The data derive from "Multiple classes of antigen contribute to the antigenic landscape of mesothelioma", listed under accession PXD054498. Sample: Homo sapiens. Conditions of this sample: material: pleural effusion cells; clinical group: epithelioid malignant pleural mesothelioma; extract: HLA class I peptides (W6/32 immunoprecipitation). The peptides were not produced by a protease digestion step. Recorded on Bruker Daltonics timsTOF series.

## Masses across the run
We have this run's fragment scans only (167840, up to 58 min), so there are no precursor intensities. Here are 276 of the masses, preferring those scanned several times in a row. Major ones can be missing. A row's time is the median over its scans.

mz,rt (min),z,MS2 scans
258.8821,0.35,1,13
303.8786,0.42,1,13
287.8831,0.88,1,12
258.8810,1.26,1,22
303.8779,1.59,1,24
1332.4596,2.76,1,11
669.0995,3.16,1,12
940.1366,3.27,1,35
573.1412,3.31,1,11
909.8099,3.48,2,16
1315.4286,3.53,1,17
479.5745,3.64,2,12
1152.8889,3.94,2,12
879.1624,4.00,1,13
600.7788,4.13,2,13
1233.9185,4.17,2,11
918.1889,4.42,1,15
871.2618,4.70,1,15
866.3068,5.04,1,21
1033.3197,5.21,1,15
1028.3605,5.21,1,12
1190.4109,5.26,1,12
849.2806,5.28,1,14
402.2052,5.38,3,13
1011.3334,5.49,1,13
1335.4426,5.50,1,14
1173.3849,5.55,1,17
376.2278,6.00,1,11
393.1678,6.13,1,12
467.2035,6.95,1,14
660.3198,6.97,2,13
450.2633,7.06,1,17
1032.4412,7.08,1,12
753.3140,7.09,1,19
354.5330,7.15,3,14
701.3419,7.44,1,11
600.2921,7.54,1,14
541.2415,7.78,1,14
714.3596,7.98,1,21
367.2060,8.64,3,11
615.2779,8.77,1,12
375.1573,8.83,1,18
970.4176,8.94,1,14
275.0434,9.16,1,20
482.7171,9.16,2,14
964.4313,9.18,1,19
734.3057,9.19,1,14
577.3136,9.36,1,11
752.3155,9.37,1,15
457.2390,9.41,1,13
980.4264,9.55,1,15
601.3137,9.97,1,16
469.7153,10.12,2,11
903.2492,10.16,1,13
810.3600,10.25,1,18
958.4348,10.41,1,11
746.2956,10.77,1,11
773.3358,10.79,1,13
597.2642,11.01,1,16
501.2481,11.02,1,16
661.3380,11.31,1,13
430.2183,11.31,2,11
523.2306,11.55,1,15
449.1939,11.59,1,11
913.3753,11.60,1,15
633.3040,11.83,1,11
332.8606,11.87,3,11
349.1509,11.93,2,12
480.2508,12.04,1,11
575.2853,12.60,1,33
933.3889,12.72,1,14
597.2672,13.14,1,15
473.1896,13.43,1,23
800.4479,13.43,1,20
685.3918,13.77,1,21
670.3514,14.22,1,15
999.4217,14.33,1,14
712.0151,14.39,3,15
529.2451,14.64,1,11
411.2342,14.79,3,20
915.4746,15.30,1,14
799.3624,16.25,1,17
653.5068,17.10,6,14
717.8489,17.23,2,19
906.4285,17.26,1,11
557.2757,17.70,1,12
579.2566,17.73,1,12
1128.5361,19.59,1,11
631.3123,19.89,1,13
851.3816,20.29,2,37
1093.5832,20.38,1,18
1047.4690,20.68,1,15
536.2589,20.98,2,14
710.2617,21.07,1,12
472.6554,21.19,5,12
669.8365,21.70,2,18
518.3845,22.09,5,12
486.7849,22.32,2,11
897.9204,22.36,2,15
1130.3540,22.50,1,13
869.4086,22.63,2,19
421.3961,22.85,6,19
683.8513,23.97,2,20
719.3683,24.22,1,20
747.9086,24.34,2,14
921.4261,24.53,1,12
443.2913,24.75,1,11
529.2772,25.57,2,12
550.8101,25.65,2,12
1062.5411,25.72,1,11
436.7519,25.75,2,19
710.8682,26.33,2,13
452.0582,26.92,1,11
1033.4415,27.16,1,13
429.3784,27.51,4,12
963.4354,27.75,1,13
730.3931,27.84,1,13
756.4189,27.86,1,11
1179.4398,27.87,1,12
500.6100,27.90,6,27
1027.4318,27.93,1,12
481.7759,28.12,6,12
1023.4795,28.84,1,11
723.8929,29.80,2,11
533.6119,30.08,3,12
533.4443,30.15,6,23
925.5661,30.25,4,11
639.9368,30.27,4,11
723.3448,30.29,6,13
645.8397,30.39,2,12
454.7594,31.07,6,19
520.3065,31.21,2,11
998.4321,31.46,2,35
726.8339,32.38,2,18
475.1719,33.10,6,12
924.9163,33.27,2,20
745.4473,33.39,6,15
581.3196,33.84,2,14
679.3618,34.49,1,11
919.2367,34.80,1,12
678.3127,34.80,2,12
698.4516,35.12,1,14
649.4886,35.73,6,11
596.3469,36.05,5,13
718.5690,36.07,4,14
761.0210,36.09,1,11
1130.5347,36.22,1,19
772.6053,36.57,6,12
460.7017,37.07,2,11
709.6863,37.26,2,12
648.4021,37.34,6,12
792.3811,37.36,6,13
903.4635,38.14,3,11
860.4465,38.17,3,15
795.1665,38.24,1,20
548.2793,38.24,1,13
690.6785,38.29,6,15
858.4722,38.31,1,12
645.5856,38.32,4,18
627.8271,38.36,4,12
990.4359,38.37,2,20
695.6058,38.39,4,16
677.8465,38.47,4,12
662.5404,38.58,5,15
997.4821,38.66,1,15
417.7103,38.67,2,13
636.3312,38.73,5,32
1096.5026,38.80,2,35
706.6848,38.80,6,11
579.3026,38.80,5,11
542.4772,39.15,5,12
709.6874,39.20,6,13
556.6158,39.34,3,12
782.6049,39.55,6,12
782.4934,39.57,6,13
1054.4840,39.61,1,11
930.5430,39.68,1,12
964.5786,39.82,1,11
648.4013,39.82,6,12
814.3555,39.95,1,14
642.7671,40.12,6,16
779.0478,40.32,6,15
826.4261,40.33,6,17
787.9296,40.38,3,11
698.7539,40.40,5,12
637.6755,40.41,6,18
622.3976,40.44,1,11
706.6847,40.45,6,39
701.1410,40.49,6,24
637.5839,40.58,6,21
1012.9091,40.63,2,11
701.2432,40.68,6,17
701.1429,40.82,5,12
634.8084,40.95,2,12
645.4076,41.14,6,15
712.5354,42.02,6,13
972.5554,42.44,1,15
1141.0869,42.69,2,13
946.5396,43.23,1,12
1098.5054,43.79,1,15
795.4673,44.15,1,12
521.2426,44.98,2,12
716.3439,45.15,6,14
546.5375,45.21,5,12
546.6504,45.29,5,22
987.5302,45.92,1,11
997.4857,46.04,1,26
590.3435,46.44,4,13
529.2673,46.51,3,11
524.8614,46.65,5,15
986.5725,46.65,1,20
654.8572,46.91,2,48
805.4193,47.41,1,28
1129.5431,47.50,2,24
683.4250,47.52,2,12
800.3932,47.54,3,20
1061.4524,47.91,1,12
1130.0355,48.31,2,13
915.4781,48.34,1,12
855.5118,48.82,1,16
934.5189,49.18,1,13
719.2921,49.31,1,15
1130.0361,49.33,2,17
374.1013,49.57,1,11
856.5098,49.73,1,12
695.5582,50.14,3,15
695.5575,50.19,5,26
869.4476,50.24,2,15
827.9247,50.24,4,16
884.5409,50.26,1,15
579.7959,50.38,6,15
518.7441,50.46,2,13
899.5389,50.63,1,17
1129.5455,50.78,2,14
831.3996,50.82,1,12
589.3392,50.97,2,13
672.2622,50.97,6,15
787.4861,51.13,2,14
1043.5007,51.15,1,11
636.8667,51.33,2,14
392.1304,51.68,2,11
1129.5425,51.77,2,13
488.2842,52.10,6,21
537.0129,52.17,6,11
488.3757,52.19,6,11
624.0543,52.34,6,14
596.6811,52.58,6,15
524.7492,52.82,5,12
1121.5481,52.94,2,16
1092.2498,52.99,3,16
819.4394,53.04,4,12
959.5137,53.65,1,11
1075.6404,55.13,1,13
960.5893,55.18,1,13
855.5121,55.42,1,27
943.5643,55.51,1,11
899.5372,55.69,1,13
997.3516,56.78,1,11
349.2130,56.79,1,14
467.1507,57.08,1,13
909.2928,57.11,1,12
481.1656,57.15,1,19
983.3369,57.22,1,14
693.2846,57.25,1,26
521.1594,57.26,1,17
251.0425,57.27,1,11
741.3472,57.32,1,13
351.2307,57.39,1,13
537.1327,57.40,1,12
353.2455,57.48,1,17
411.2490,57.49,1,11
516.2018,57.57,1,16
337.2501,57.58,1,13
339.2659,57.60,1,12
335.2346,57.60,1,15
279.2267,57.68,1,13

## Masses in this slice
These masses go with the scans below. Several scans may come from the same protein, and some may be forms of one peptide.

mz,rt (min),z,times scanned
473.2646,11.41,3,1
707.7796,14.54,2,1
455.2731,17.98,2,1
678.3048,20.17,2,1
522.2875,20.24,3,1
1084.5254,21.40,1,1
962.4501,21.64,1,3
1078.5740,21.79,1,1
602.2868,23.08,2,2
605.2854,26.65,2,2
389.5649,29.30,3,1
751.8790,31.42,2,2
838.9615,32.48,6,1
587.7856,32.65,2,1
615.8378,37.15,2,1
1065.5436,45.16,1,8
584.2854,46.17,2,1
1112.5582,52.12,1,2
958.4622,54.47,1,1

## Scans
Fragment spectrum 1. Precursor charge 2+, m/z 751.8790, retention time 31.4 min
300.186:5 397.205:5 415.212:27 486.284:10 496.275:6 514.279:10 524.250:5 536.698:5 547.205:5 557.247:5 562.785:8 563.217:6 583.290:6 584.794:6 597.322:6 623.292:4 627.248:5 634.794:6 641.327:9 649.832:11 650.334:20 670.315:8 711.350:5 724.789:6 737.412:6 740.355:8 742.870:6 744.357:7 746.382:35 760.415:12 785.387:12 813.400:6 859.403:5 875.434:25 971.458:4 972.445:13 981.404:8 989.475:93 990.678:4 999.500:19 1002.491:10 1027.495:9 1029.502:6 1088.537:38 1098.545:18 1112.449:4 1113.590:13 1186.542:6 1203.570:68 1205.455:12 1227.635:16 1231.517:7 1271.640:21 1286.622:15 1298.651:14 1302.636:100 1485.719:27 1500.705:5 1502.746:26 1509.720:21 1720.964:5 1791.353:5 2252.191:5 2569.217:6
Peptide: TVVDVNESRINAW
Estimated probability: 0.99
Fragment matches: 746.38 is y6+; 875.43 is y7+; 989.48 is y8+; 1088.54 is y9+; 1203.57 is y10+; 1302.64 is y11+; 300.19 is b3+; 415.21 is b4+; 514.28 is b5+; 1113.59 is b10+; 1227.64 is b11+; 1298.65 is b12+; 649.83 is b12++; 971.46 is y8-H2O+; 972.45 is y8-NH3+; 1186.54 is y10-NH3+; 397.21 is b4-H2O+; 496.28 is b5-H2O+; 740.36 is b7-NH3+; 641.33 is b12-NH3++; 486.28 is a5+; 742.87 is precursor-H2O++; 1502.75 is precursor+

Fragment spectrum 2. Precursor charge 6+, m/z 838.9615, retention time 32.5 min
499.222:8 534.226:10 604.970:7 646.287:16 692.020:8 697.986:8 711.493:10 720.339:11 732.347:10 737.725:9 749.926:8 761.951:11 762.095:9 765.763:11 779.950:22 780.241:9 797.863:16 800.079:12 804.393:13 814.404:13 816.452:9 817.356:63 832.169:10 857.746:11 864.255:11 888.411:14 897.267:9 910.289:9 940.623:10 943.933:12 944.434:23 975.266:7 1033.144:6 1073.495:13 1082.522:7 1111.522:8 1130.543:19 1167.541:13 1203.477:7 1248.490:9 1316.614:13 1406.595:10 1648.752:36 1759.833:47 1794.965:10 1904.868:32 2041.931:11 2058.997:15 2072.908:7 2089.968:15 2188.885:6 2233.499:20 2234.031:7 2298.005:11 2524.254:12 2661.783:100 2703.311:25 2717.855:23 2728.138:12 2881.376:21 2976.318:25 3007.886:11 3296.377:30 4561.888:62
Peptide: no peptide assigned

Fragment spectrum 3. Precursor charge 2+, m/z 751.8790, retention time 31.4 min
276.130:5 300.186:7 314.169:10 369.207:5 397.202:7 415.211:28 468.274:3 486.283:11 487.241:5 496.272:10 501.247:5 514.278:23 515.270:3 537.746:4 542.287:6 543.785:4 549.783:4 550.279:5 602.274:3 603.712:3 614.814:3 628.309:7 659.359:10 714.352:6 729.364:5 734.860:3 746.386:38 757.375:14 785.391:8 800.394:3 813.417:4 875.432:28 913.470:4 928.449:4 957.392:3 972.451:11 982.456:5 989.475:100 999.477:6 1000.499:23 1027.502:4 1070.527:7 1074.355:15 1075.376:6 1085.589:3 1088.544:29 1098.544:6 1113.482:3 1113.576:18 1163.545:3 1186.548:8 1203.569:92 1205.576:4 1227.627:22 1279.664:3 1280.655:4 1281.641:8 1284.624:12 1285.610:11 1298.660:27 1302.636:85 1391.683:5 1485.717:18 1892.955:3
Same precursor as scan 1 and at about the same time. The peaks in common include scan 1's b11+, b12+, y6+, y7+, y8+, y9+, y10+ and y11+.
Peptide: TVVDVNESRINAW
Estimated probability: 0.99
Fragment matches: 276.13 is y2+; 659.36 is y5+; 746.39 is y6+; 875.43 is y7+; 989.48 is y8+; 1088.54 is y9+; 1203.57 is y10+; 602.27 is y10++; 1302.64 is y11+; 300.19 is b3+; 415.21 is b4+; 514.28 is b5+; 757.38 is b7+; 1000.50 is b9+; 1113.58 is b10+; 1227.63 is b11+; 1298.66 is b12+; 729.36 is y6-NH3+; 972.45 is y8-NH3+; 1070.53 is y9-H2O+; 1186.55 is y10-NH3+; 1284.62 is y11-H2O+; 1285.61 is y11-NH3+; 397.20 is b4-H2O+; 496.27 is b5-H2O+; 1280.66 is b12-H2O+; 1281.64 is b12-NH3+; 486.28 is a5+; 1085.59 is a10+; 314.17 is internal-VVD

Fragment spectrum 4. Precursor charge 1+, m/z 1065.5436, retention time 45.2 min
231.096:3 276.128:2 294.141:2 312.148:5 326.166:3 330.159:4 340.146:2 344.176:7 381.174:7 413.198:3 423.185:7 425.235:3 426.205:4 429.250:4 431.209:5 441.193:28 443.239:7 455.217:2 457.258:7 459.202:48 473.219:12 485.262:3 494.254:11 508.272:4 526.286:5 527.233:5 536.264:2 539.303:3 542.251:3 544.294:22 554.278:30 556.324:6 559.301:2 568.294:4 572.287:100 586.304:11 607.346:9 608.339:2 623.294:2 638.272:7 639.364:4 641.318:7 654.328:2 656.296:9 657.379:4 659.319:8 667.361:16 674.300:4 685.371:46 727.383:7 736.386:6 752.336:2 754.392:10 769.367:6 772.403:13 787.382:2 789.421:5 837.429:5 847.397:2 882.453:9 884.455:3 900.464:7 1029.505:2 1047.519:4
Peptide: EVTEIISQF
Estimated probability: 0.99
Fragment matches: 294.14 is y2+; 381.17 is y3+; 494.25 is y4+; 607.35 is y5+; 736.39 is y6+; 837.43 is y7+; 330.16 is b3+; 459.20 is b4+; 572.29 is b5+; 685.37 is b6+; 772.40 is b7+; 900.46 is b8+; 276.13 is y2-H2O+; 441.19 is b4-H2O+; 554.28 is b5-H2O+; 667.36 is b6-H2O+; 754.39 is b7-H2O+; 882.45 is b8-H2O+; 431.21 is a4+; 544.29 is a5+; 657.38 is a6+; 1047.52 is precursor-H2O+; 231.10 is internal-TE; 326.17 is internal-TEI-H2O; 344.18 is internal-TEI; 457.26 is internal-TEII; 608.34 is y5+ 13C

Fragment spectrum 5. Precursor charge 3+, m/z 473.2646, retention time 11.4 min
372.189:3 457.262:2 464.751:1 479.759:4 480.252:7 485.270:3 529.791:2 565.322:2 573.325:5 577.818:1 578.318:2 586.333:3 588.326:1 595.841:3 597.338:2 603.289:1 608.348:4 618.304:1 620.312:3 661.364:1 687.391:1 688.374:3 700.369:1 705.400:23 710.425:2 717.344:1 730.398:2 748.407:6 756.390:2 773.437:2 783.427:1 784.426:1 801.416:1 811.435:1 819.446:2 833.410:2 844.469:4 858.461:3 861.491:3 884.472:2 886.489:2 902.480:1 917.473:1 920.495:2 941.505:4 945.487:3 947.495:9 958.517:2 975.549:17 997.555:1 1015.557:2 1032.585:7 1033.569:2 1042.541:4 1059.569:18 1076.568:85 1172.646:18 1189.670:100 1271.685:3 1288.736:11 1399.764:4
Peptide: EVITNRPKGFTR
Estimated probability: 0.99
Fragment matches: 480.25 is y4+; 608.35 is y5+; 705.40 is y6+; 861.49 is y7+; 975.55 is y8+; 1076.57 is y9+; 1189.67 is y10+; 1288.74 is y11+; 687.39 is y6-H2O+; 688.37 is y6-NH3+; 844.47 is y7-NH3+; 958.52 is y8-NH3+; 479.76 is y8-NH3++; 1059.57 is y9-NH3+; 529.79 is y9-H2O++; 1172.65 is y10-NH3+; 586.33 is y10-H2O++

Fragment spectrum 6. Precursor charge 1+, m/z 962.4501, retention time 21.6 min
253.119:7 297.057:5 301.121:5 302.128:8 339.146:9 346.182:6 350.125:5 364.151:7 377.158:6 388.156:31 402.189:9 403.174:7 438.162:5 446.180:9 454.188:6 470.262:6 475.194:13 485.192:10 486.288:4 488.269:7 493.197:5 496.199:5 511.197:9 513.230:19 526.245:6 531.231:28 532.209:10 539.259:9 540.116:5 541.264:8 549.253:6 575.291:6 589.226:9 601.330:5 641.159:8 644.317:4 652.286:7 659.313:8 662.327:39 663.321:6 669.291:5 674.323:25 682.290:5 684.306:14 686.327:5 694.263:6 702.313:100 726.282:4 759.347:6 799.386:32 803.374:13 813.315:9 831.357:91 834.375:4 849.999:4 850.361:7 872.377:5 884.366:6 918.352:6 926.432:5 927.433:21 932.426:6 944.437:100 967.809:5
Peptide: YHSSGGLEL
Estimated probability: 0.99
Fragment matches: 488.27 is y5+; 575.29 is y6+; 662.33 is y7+; 799.39 is y8+; 301.12 is b2+; 388.16 is b3+; 475.19 is b4+; 532.21 is b5+; 589.23 is b6+; 702.31 is b7+; 831.36 is b8+; 470.26 is y5-H2O+; 644.32 is y7-H2O+; 684.31 is b7-H2O+; 674.32 is a7+; 944.44 is precursor-H2O+; 663.32 is y7+ 13C

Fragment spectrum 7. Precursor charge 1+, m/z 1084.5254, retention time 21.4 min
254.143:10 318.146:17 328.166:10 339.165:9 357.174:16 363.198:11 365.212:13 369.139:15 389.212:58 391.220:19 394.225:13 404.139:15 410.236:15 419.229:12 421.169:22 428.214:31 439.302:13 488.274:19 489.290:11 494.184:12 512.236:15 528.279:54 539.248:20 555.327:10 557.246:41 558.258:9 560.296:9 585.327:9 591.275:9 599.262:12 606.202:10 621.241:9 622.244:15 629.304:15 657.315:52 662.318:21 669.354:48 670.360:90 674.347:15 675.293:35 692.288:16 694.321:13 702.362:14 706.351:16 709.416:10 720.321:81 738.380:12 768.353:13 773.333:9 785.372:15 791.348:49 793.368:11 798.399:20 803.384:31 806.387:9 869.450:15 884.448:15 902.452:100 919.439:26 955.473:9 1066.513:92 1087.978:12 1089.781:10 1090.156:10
Peptide: EAVQEYAKF
Estimated probability: 0.99
Fragment matches: 365.21 is y3+; 528.28 is y4+; 657.32 is y5+; 785.37 is y6+; 884.45 is y7+; 955.47 is y8+; 428.21 is b4+; 557.25 is b5+; 720.32 is b6+; 791.35 is b7+; 919.44 is b8+; 768.35 is y6-NH3+; 539.25 is b5-H2O+; 773.33 is b7-H2O+; 1066.51 is precursor-H2O+; 339.17 is internal-VQE-H2O; 357.17 is internal-VQE; 363.20 is internal-YAK; 421.17 is internal-QEY; 558.26 is b5+ 13C
Probable co-eluting peptide: DVAEPYKVY (1+, m/z 1083.53): 512.24 is b5+; 669.35 is y5+; 675.29 is b6+; 798.40 is y6+; 803.38 is b7+; 902.45 is b8+

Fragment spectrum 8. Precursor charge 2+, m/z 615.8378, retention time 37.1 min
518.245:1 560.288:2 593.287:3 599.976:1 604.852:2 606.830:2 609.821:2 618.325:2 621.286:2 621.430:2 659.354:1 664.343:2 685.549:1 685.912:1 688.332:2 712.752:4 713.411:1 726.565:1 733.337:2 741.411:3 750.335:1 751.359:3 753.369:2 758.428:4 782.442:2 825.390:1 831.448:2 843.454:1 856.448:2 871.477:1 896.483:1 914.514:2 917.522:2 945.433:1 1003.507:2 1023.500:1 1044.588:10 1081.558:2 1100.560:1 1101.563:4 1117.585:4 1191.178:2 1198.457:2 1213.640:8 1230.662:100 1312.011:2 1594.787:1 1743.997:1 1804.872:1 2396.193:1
Peptide: no reliable match

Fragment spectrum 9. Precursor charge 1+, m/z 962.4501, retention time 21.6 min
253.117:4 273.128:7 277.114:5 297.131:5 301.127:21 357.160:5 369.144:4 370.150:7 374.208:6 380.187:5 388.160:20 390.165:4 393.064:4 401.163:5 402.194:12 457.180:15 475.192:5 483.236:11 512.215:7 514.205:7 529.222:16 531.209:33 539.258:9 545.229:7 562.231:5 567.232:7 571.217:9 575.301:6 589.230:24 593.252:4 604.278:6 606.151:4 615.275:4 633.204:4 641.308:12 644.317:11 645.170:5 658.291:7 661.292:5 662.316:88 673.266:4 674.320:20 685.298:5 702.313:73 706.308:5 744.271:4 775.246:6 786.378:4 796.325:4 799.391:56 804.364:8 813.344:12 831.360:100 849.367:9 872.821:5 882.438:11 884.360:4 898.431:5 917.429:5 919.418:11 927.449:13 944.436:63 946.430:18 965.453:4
The same precursor as scan 6 and at about the same time. Recurring here: scan 6's b2+, b3+, b4+, b6+, b7+, b8+, y6+ and y8+.
Peptide: YHSSGGLEL
Estimated probability: 0.99
Fragment matches: 575.30 is y6+; 799.39 is y8+; 301.13 is b2+; 388.16 is b3+; 475.19 is b4+; 589.23 is b6+; 702.31 is b7+; 831.36 is b8+; 644.32 is y7-H2O+; 457.18 is b4-H2O+; 514.21 is b5-H2O+; 813.34 is b8-H2O+; 674.32 is a7+; 944.44 is precursor-H2O+; 369.14 is internal-HSSG

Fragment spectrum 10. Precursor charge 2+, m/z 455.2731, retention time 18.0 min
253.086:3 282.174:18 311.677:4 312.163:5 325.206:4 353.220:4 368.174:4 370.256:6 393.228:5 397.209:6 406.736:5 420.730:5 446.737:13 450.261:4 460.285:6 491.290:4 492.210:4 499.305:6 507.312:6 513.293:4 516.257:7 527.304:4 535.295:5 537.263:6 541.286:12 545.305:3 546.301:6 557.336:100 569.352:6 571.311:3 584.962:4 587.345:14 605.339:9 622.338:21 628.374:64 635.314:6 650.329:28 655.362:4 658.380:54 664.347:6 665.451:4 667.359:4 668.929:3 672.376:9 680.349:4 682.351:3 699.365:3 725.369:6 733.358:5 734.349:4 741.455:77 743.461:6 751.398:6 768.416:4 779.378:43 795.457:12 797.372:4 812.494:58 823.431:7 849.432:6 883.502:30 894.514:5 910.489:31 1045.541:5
Peptide: PALAPVVSR
Estimated probability: 0.90
Fragment matches: 460.29 is y4+; 557.34 is y5+; 628.37 is y6+; 741.46 is y7+; 812.49 is y8+; 353.22 is b4+; 282.17 is internal-LAP

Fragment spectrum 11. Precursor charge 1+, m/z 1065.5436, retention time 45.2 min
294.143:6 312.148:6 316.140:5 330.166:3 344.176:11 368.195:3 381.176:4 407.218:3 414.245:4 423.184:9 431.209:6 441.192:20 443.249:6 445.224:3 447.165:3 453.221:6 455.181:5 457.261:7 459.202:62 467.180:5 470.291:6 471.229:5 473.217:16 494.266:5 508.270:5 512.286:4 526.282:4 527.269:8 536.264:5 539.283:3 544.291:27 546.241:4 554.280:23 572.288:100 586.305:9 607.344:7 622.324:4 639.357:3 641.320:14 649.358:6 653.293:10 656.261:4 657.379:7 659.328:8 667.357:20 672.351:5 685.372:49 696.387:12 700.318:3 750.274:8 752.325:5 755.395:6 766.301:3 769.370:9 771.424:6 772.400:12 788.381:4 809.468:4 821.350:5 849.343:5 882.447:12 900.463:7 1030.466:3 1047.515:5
Same precursor as scan 4 and at about the same time. Shared peaks include scan 4's b5+, b6+, b7+, b8+, y2+, y3+, y4+ and y5+.
Peptide: EVTEIISQF
Estimated probability: 0.99
Fragment matches: 294.14 is y2+; 381.18 is y3+; 494.27 is y4+; 607.34 is y5+; 330.17 is b3+; 459.20 is b4+; 572.29 is b5+; 685.37 is b6+; 772.40 is b7+; 900.46 is b8+; 441.19 is b4-H2O+; 554.28 is b5-H2O+; 667.36 is b6-H2O+; 882.45 is b8-H2O+; 431.21 is a4+; 544.29 is a5+; 657.38 is a6+; 1047.52 is precursor-H2O+; 344.18 is internal-TEI; 443.25 is internal-VTEI; 457.26 is internal-TEII

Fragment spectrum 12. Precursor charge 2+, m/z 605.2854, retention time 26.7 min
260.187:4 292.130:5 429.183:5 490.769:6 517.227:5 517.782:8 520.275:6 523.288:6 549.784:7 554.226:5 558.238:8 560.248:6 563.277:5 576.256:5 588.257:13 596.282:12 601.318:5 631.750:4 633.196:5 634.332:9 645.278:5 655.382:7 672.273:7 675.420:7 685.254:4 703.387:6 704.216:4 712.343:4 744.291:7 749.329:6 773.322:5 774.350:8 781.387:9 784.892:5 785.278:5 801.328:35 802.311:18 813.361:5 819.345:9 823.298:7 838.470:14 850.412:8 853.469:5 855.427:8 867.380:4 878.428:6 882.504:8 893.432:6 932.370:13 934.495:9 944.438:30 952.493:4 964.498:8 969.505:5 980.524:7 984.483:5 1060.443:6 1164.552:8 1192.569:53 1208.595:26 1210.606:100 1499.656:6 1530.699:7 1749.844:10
Peptide: QHYFNEMKL
Estimated probability: 0.99
Fragment matches: 260.19 is y2+; 520.28 is y4+; 634.33 is y5+; 781.39 is y6+; 944.44 is y7+; 429.18 is b3+; 576.26 is b4+; 819.35 is b6+; 558.24 is b4-H2O+; 672.27 is b5-H2O+; 801.33 is b6-H2O+; 802.31 is b6-NH3+; 932.37 is b7-H2O+; 1060.44 is b8-H2O+; 596.28 is precursor-H2O++; 554.23 is internal-YFNE

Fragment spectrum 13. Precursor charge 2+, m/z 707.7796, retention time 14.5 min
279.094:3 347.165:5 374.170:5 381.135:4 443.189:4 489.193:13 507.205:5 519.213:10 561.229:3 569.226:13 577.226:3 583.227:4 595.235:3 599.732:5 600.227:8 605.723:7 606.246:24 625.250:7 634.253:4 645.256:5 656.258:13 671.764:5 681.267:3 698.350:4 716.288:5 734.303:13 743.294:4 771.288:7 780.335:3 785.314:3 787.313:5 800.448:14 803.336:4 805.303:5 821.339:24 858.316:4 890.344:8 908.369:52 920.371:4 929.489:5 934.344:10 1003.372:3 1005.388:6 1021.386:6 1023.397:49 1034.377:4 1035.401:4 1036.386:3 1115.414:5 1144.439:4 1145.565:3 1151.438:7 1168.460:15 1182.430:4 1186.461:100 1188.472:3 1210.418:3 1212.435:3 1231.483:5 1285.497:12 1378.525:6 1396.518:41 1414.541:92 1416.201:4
Peptide: EVYDSSQSHESF
Estimated probability: 0.90
Fragment matches: 519.21 is y4+; 606.25 is y5+; 734.30 is y6+; 821.34 is y7+; 908.37 is y8+; 1023.40 is y9+; 1186.46 is y10+; 507.21 is b4+; 681.27 is b6+; 625.25 is b11++; 716.29 is y6-H2O+; 803.34 is y7-H2O+; 890.34 is y8-H2O+; 1005.39 is y9-H2O+; 1168.46 is y10-H2O+; 634.25 is y11-H2O++; 374.17 is b3-H2O+; 489.19 is b4-H2O+; 1144.44 is b10-H2O+; 1231.48 is b11-H2O+; 279.09 is internal-YD

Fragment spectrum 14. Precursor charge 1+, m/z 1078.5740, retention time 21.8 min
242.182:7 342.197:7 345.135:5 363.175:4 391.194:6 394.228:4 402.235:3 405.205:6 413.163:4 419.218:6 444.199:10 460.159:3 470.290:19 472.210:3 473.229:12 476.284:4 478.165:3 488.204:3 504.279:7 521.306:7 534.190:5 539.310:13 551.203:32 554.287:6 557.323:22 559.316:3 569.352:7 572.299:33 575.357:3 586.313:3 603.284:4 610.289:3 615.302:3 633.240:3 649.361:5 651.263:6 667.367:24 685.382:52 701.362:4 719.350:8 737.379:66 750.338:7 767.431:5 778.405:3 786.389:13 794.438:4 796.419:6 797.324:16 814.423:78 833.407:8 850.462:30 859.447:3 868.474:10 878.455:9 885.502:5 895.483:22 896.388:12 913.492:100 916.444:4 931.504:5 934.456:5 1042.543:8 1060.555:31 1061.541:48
Peptide: EVIKSQEVF
Estimated probability: 0.99
Fragment matches: 737.38 is y6+; 850.46 is y7+; 342.20 is b3+; 470.29 is b4+; 557.32 is b5+; 685.38 is b6+; 814.42 is b7+; 913.49 is b8+; 931.50 is y8-H2O+; 539.31 is b5-H2O+; 667.37 is b6-H2O+; 796.42 is b7-H2O+; 895.48 is b8-H2O+; 885.50 is a8+; 1060.56 is precursor-H2O+; 1061.54 is precursor-NH3+; 242.18 is internal-IK; 345.14 is internal-SQE; 444.20 is internal-SQEV; 473.23 is internal-KSQE

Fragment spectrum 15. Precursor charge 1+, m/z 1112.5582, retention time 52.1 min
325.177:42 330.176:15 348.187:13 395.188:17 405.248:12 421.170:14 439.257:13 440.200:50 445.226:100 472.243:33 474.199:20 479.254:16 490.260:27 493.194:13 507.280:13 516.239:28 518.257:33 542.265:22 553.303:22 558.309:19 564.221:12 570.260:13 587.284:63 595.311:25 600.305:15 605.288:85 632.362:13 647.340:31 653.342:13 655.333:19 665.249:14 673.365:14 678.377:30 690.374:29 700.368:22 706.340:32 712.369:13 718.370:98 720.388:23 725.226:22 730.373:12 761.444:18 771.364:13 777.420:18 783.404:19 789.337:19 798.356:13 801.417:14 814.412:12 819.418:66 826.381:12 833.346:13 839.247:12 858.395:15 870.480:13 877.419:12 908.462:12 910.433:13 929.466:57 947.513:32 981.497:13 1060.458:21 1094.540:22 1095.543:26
Peptide: LAADFSITQF
Estimated probability: 0.99
Fragment matches: 395.19 is y3+; 595.31 is y5+; 518.26 is b5+; 605.29 is b6+; 718.37 is b7+; 819.42 is b8+; 490.26 is y4-H2O+; 910.43 is y8-H2O+; 587.28 is b6-H2O+; 700.37 is b7-H2O+; 801.42 is b8-H2O+; 929.47 is b9-H2O+; 690.37 is a7+; 1094.54 is precursor-H2O+; 330.18 is internal-FSI-H2O; 348.19 is internal-FSI; 421.17 is internal-ADFS; 1095.54 is precursor-H2O+ 13C

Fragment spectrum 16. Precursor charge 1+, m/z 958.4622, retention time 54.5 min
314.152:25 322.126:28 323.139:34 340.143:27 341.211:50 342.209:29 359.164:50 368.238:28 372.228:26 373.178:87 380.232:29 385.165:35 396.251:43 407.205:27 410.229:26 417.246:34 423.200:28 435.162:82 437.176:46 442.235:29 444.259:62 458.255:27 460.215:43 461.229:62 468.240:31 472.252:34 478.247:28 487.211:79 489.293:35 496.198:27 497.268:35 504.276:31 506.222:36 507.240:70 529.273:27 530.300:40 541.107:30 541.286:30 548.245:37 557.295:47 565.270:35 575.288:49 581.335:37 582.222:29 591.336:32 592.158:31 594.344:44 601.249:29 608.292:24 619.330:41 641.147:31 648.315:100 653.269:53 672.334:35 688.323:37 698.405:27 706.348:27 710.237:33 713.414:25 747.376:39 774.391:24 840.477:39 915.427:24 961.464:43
Peptide: GVIAMFSSF
Estimated probability: 0.90
Fragment matches: 340.14 is y3+; 487.21 is y4+; 341.21 is b4+; 472.25 is b5+; 619.33 is b6+; 706.35 is b7+; 688.32 is b7-H2O+; 444.26 is a5+

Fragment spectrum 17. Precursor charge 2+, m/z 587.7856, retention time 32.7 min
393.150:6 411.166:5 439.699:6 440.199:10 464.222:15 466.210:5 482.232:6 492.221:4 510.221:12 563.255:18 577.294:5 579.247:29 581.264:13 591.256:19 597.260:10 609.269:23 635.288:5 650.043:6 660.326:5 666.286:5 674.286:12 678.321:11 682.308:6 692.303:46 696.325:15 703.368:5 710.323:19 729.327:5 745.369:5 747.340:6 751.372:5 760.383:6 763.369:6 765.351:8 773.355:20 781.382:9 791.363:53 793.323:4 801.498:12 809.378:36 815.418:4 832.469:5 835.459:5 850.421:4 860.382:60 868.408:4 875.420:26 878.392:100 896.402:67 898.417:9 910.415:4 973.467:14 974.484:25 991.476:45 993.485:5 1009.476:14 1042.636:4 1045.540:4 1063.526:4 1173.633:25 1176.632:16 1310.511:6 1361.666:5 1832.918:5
Peptide: EAVDGHTVSIF
Estimated probability: 0.99
Fragment matches: 703.37 is y6+; 760.38 is y7+; 875.42 is y8+; 974.48 is y9+; 1045.54 is y10+; 609.27 is b6+; 710.32 is b7+; 809.38 is b8+; 896.40 is b9+; 1009.48 is b10+; 591.26 is b6-H2O+; 692.30 is b7-H2O+; 791.36 is b8-H2O+; 878.39 is b9-H2O+; 439.70 is b9-H2O++; 991.48 is b10-H2O+; 581.26 is a6+; 682.31 is a7+; 781.38 is a8+; 868.41 is a9+

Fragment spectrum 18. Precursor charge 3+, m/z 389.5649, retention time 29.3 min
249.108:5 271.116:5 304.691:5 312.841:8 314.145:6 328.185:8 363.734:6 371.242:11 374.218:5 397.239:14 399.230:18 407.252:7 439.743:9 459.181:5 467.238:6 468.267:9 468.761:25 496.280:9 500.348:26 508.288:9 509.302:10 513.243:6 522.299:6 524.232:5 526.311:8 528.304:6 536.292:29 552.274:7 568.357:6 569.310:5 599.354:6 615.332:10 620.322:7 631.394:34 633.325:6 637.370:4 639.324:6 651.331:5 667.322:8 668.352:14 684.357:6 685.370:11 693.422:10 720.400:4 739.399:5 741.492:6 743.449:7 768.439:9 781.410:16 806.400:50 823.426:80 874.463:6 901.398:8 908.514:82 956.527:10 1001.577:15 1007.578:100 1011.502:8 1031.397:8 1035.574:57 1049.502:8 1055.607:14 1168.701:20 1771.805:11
Peptide: LREHMRLVL
Estimated probability: 0.99
Fragment matches: 500.35 is y4+; 631.39 is y5+; 768.44 is y6+; 399.23 is b3+; 536.29 is b4+; 667.32 is b5+; 823.43 is b6+; 468.76 is b7++; 1035.57 is b8+; 806.40 is b6-NH3+; 509.30 is b8-H2O++; 371.24 is a3+; 508.29 is a4+; 639.32 is a5+; 1007.58 is a8+

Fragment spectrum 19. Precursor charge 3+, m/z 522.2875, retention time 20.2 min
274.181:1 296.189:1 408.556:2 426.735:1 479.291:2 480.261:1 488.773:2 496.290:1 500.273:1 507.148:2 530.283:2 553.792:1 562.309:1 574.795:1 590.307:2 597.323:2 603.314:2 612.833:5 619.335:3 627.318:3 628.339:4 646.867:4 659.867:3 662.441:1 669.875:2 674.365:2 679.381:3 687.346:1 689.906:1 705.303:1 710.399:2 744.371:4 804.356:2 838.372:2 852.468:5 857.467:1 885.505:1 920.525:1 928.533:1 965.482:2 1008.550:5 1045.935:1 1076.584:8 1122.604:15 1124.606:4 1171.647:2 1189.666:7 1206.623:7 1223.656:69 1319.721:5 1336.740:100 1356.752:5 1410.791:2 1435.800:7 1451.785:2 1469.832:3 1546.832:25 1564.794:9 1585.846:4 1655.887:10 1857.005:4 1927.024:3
Compared with scan 5, the neutral mass is about 147.07 Da heavier. Shifted by that mass: that scan's y4+ to 627.32 (y5+ here), y6+ to 852.47 (y7+ here), y7+ to 1008.55 (y8+ here), y8+ to 1122.60 (y9+ here), y9+ to 1223.66 (y10+ here).
Peptide: EVITNRPKGFTRF
Estimated probability: 0.99
Fragment matches: 627.32 is y5+; 852.47 is y7+; 426.74 is y7++; 1008.55 is y8+; 1122.60 is y9+; 1223.66 is y10+; 408.56 is y10+++; 1336.74 is y11+; 1435.80 is y12+; 1206.62 is y10-NH3+; 603.31 is y10-H2O++; 1319.72 is y11-NH3+; 659.87 is y11-H2O++; 920.53 is b8-H2O+; 1124.61 is b10-H2O+; 496.29 is internal-NRPK

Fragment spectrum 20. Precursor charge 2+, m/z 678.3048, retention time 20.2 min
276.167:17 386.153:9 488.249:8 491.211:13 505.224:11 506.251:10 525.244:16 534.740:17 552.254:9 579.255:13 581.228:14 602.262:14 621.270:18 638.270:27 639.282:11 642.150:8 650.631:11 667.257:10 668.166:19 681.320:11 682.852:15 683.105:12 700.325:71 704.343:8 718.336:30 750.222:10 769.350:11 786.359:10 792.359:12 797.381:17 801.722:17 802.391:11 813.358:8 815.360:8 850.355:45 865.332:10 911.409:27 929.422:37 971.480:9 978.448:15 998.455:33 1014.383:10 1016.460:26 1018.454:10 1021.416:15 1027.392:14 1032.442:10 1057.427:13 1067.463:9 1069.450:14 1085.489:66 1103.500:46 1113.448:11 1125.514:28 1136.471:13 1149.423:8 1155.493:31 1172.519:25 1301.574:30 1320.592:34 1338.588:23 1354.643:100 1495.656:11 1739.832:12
Peptide: ETFKPDPNSSSF
Estimated probability: 0.99
Fragment matches: 638.27 is y6+; 850.36 is y8+; 978.45 is y9+; 1125.51 is y10+; 506.25 is b4+; 718.34 is b6+; 929.42 is b8+; 1016.46 is b9+; 1103.50 is b10+; 552.25 is b10++; 488.25 is b4-H2O+; 700.33 is b6-H2O+; 797.38 is b7-H2O+; 911.41 is b8-H2O+; 998.46 is b9-H2O+; 1085.49 is b10-H2O+; 1172.52 is b11-H2O+; 276.17 is internal-FK; 639.28 is y6+ 13C

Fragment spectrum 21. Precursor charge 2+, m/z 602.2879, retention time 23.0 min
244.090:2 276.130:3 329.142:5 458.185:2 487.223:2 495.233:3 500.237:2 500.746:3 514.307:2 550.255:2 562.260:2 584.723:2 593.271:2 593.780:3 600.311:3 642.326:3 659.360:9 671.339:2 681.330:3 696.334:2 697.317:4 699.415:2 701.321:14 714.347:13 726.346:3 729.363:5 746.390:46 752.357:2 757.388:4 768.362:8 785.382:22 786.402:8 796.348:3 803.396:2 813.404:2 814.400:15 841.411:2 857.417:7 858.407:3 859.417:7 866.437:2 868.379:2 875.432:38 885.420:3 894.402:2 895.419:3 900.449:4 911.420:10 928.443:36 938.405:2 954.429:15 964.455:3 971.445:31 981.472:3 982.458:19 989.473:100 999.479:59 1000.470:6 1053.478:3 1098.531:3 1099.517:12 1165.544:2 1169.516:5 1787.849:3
Relative to scan 1, the neutral mass is about 299.18 Da lighter. The peaks in common include scan 1's y6+, y7+ and y8+. Moved by the same mass: scan 1's b10+ to 814.40 (b7+ here), b11+ to 928.44 (b8+ here), b12+ to 999.48 (b9+ here).
Peptide: DVNESRINAW
Estimated probability: 0.99
Fragment matches: 276.13 is y2+; 659.36 is y5+; 746.39 is y6+; 875.43 is y7+; 989.47 is y8+; 329.14 is b3+; 458.19 is b4+; 701.32 is b6+; 814.40 is b7+; 928.44 is b8+; 999.48 is b9+; 642.33 is y5-NH3+; 729.36 is y6-NH3+; 857.42 is y7-H2O+; 858.41 is y7-NH3+; 911.42 is b8-NH3+; 981.47 is b9-H2O+; 982.46 is b9-NH3+; 786.40 is a7+; 900.45 is a8+; 593.78 is precursor-NH3++; 244.09 is internal-NE; 487.22 is internal-NESR; 1000.47 is b9+ 13C

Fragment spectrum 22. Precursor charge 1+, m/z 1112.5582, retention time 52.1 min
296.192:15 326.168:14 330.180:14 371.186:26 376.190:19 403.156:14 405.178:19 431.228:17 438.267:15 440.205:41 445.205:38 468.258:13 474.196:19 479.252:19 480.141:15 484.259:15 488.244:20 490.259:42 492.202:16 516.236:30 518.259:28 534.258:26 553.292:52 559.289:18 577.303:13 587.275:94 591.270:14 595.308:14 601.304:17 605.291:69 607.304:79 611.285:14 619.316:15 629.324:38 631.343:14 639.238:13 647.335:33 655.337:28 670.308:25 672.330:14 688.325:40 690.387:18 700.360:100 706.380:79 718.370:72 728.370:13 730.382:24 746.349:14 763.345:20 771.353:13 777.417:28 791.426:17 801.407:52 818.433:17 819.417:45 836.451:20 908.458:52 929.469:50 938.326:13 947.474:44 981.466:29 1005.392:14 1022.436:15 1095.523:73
The same precursor as scan 15 and at about the same time. Shared peaks include that scan's b5+, b6+, b7+, b8+ and y5+.
Peptide: LAADFSITQF
Estimated probability: 0.99
Fragment matches: 595.31 is y5+; 371.19 is b4+; 518.26 is b5+; 605.29 is b6+; 718.37 is b7+; 819.42 is b8+; 947.47 is b9+; 490.26 is y4-H2O+; 577.30 is y5-H2O+; 981.47 is y9-H2O+; 587.28 is b6-H2O+; 700.36 is b7-H2O+; 801.41 is b8-H2O+; 929.47 is b9-H2O+; 791.43 is a8+; 1095.52 is precursor-NH3+; 405.18 is internal-AADF

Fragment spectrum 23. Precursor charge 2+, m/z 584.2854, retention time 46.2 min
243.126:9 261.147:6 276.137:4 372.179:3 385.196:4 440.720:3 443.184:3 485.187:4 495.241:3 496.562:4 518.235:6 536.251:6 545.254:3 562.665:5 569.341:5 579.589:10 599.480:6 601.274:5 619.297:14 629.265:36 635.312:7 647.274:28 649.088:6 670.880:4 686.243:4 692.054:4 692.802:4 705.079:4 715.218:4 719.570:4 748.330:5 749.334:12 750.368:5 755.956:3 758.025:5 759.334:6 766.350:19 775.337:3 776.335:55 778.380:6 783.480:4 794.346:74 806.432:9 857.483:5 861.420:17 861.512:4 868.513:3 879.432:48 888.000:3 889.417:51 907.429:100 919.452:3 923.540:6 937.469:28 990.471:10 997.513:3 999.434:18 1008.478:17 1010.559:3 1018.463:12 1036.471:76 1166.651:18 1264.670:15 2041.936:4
Peptide: ETMREFLEL
Estimated probability: 0.99
Fragment matches: 261.15 is y2+; 806.43 is y6+; 937.47 is y7+; 518.24 is b4+; 647.27 is b5+; 794.35 is b6+; 907.43 is b7+; 1036.47 is b8+; 919.45 is y7-H2O+; 629.27 is b5-H2O+; 776.34 is b6-H2O+; 889.42 is b7-H2O+; 1018.46 is b8-H2O+; 766.35 is a6+; 879.43 is a7+; 1008.48 is a8+

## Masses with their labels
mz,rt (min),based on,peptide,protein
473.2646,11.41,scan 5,EVITNRPKGFTR,AKAP9
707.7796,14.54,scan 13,EVYDSSQSHESF,AKAP9
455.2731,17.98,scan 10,PALAPVVSR,AIP
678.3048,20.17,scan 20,ETFKPDPNSSSF,TRAF5
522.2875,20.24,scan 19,EVITNRPKGFTRF,AKAP9
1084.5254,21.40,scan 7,EAVQEYAKF,AKAP9
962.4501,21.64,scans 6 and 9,YHSSGGLEL,AKAP9
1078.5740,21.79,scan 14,EVIKSQEVF,TRAF5
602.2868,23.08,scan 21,DVNESRINAW,UGDH
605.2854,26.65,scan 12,QHYFNEMKL,AKAP9
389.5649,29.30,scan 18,LREHMRLVL,TRAF5
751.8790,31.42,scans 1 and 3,TVVDVNESRINAW,UGDH
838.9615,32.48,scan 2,unknown,-
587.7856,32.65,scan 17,EAVDGHTVSIF,TRAF5
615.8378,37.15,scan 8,unknown,-
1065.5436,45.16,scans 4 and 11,EVTEIISQF,AKAP9
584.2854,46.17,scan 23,ETMREFLEL,AKAP9
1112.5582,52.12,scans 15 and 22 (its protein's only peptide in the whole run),LAADFSITQF,ATP9A (or a close relative) (rests on one peptide)
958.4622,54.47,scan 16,GVIAMFSSF,MBTPS2

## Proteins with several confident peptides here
- Scans 1, 3 and 21: 2 peptides of UDP-glucose 6-dehydrogenase (UGDH, O60701). These scans cover residues 33-45 of its 494 residues.
- Scans 4, 5, 6, 7, 9, 11, 12, 13, 19 and 23: 8 peptides of A-kinase anchor protein 9 (AKAP9, Q99996). These scans cover residues 223-231, 1485-1493, 2562-2570, 2816-2824, 3008-3019, 3753-3765 and 3814-3822 of its 3907 residues.
- Scans 14, 17, 18 and 20: 4 peptides of TNF receptor-associated factor 5 (TRAF5, O00463). These scans cover residues 86-94, 246-254, 419-429 and 497-508 of its 557 residues.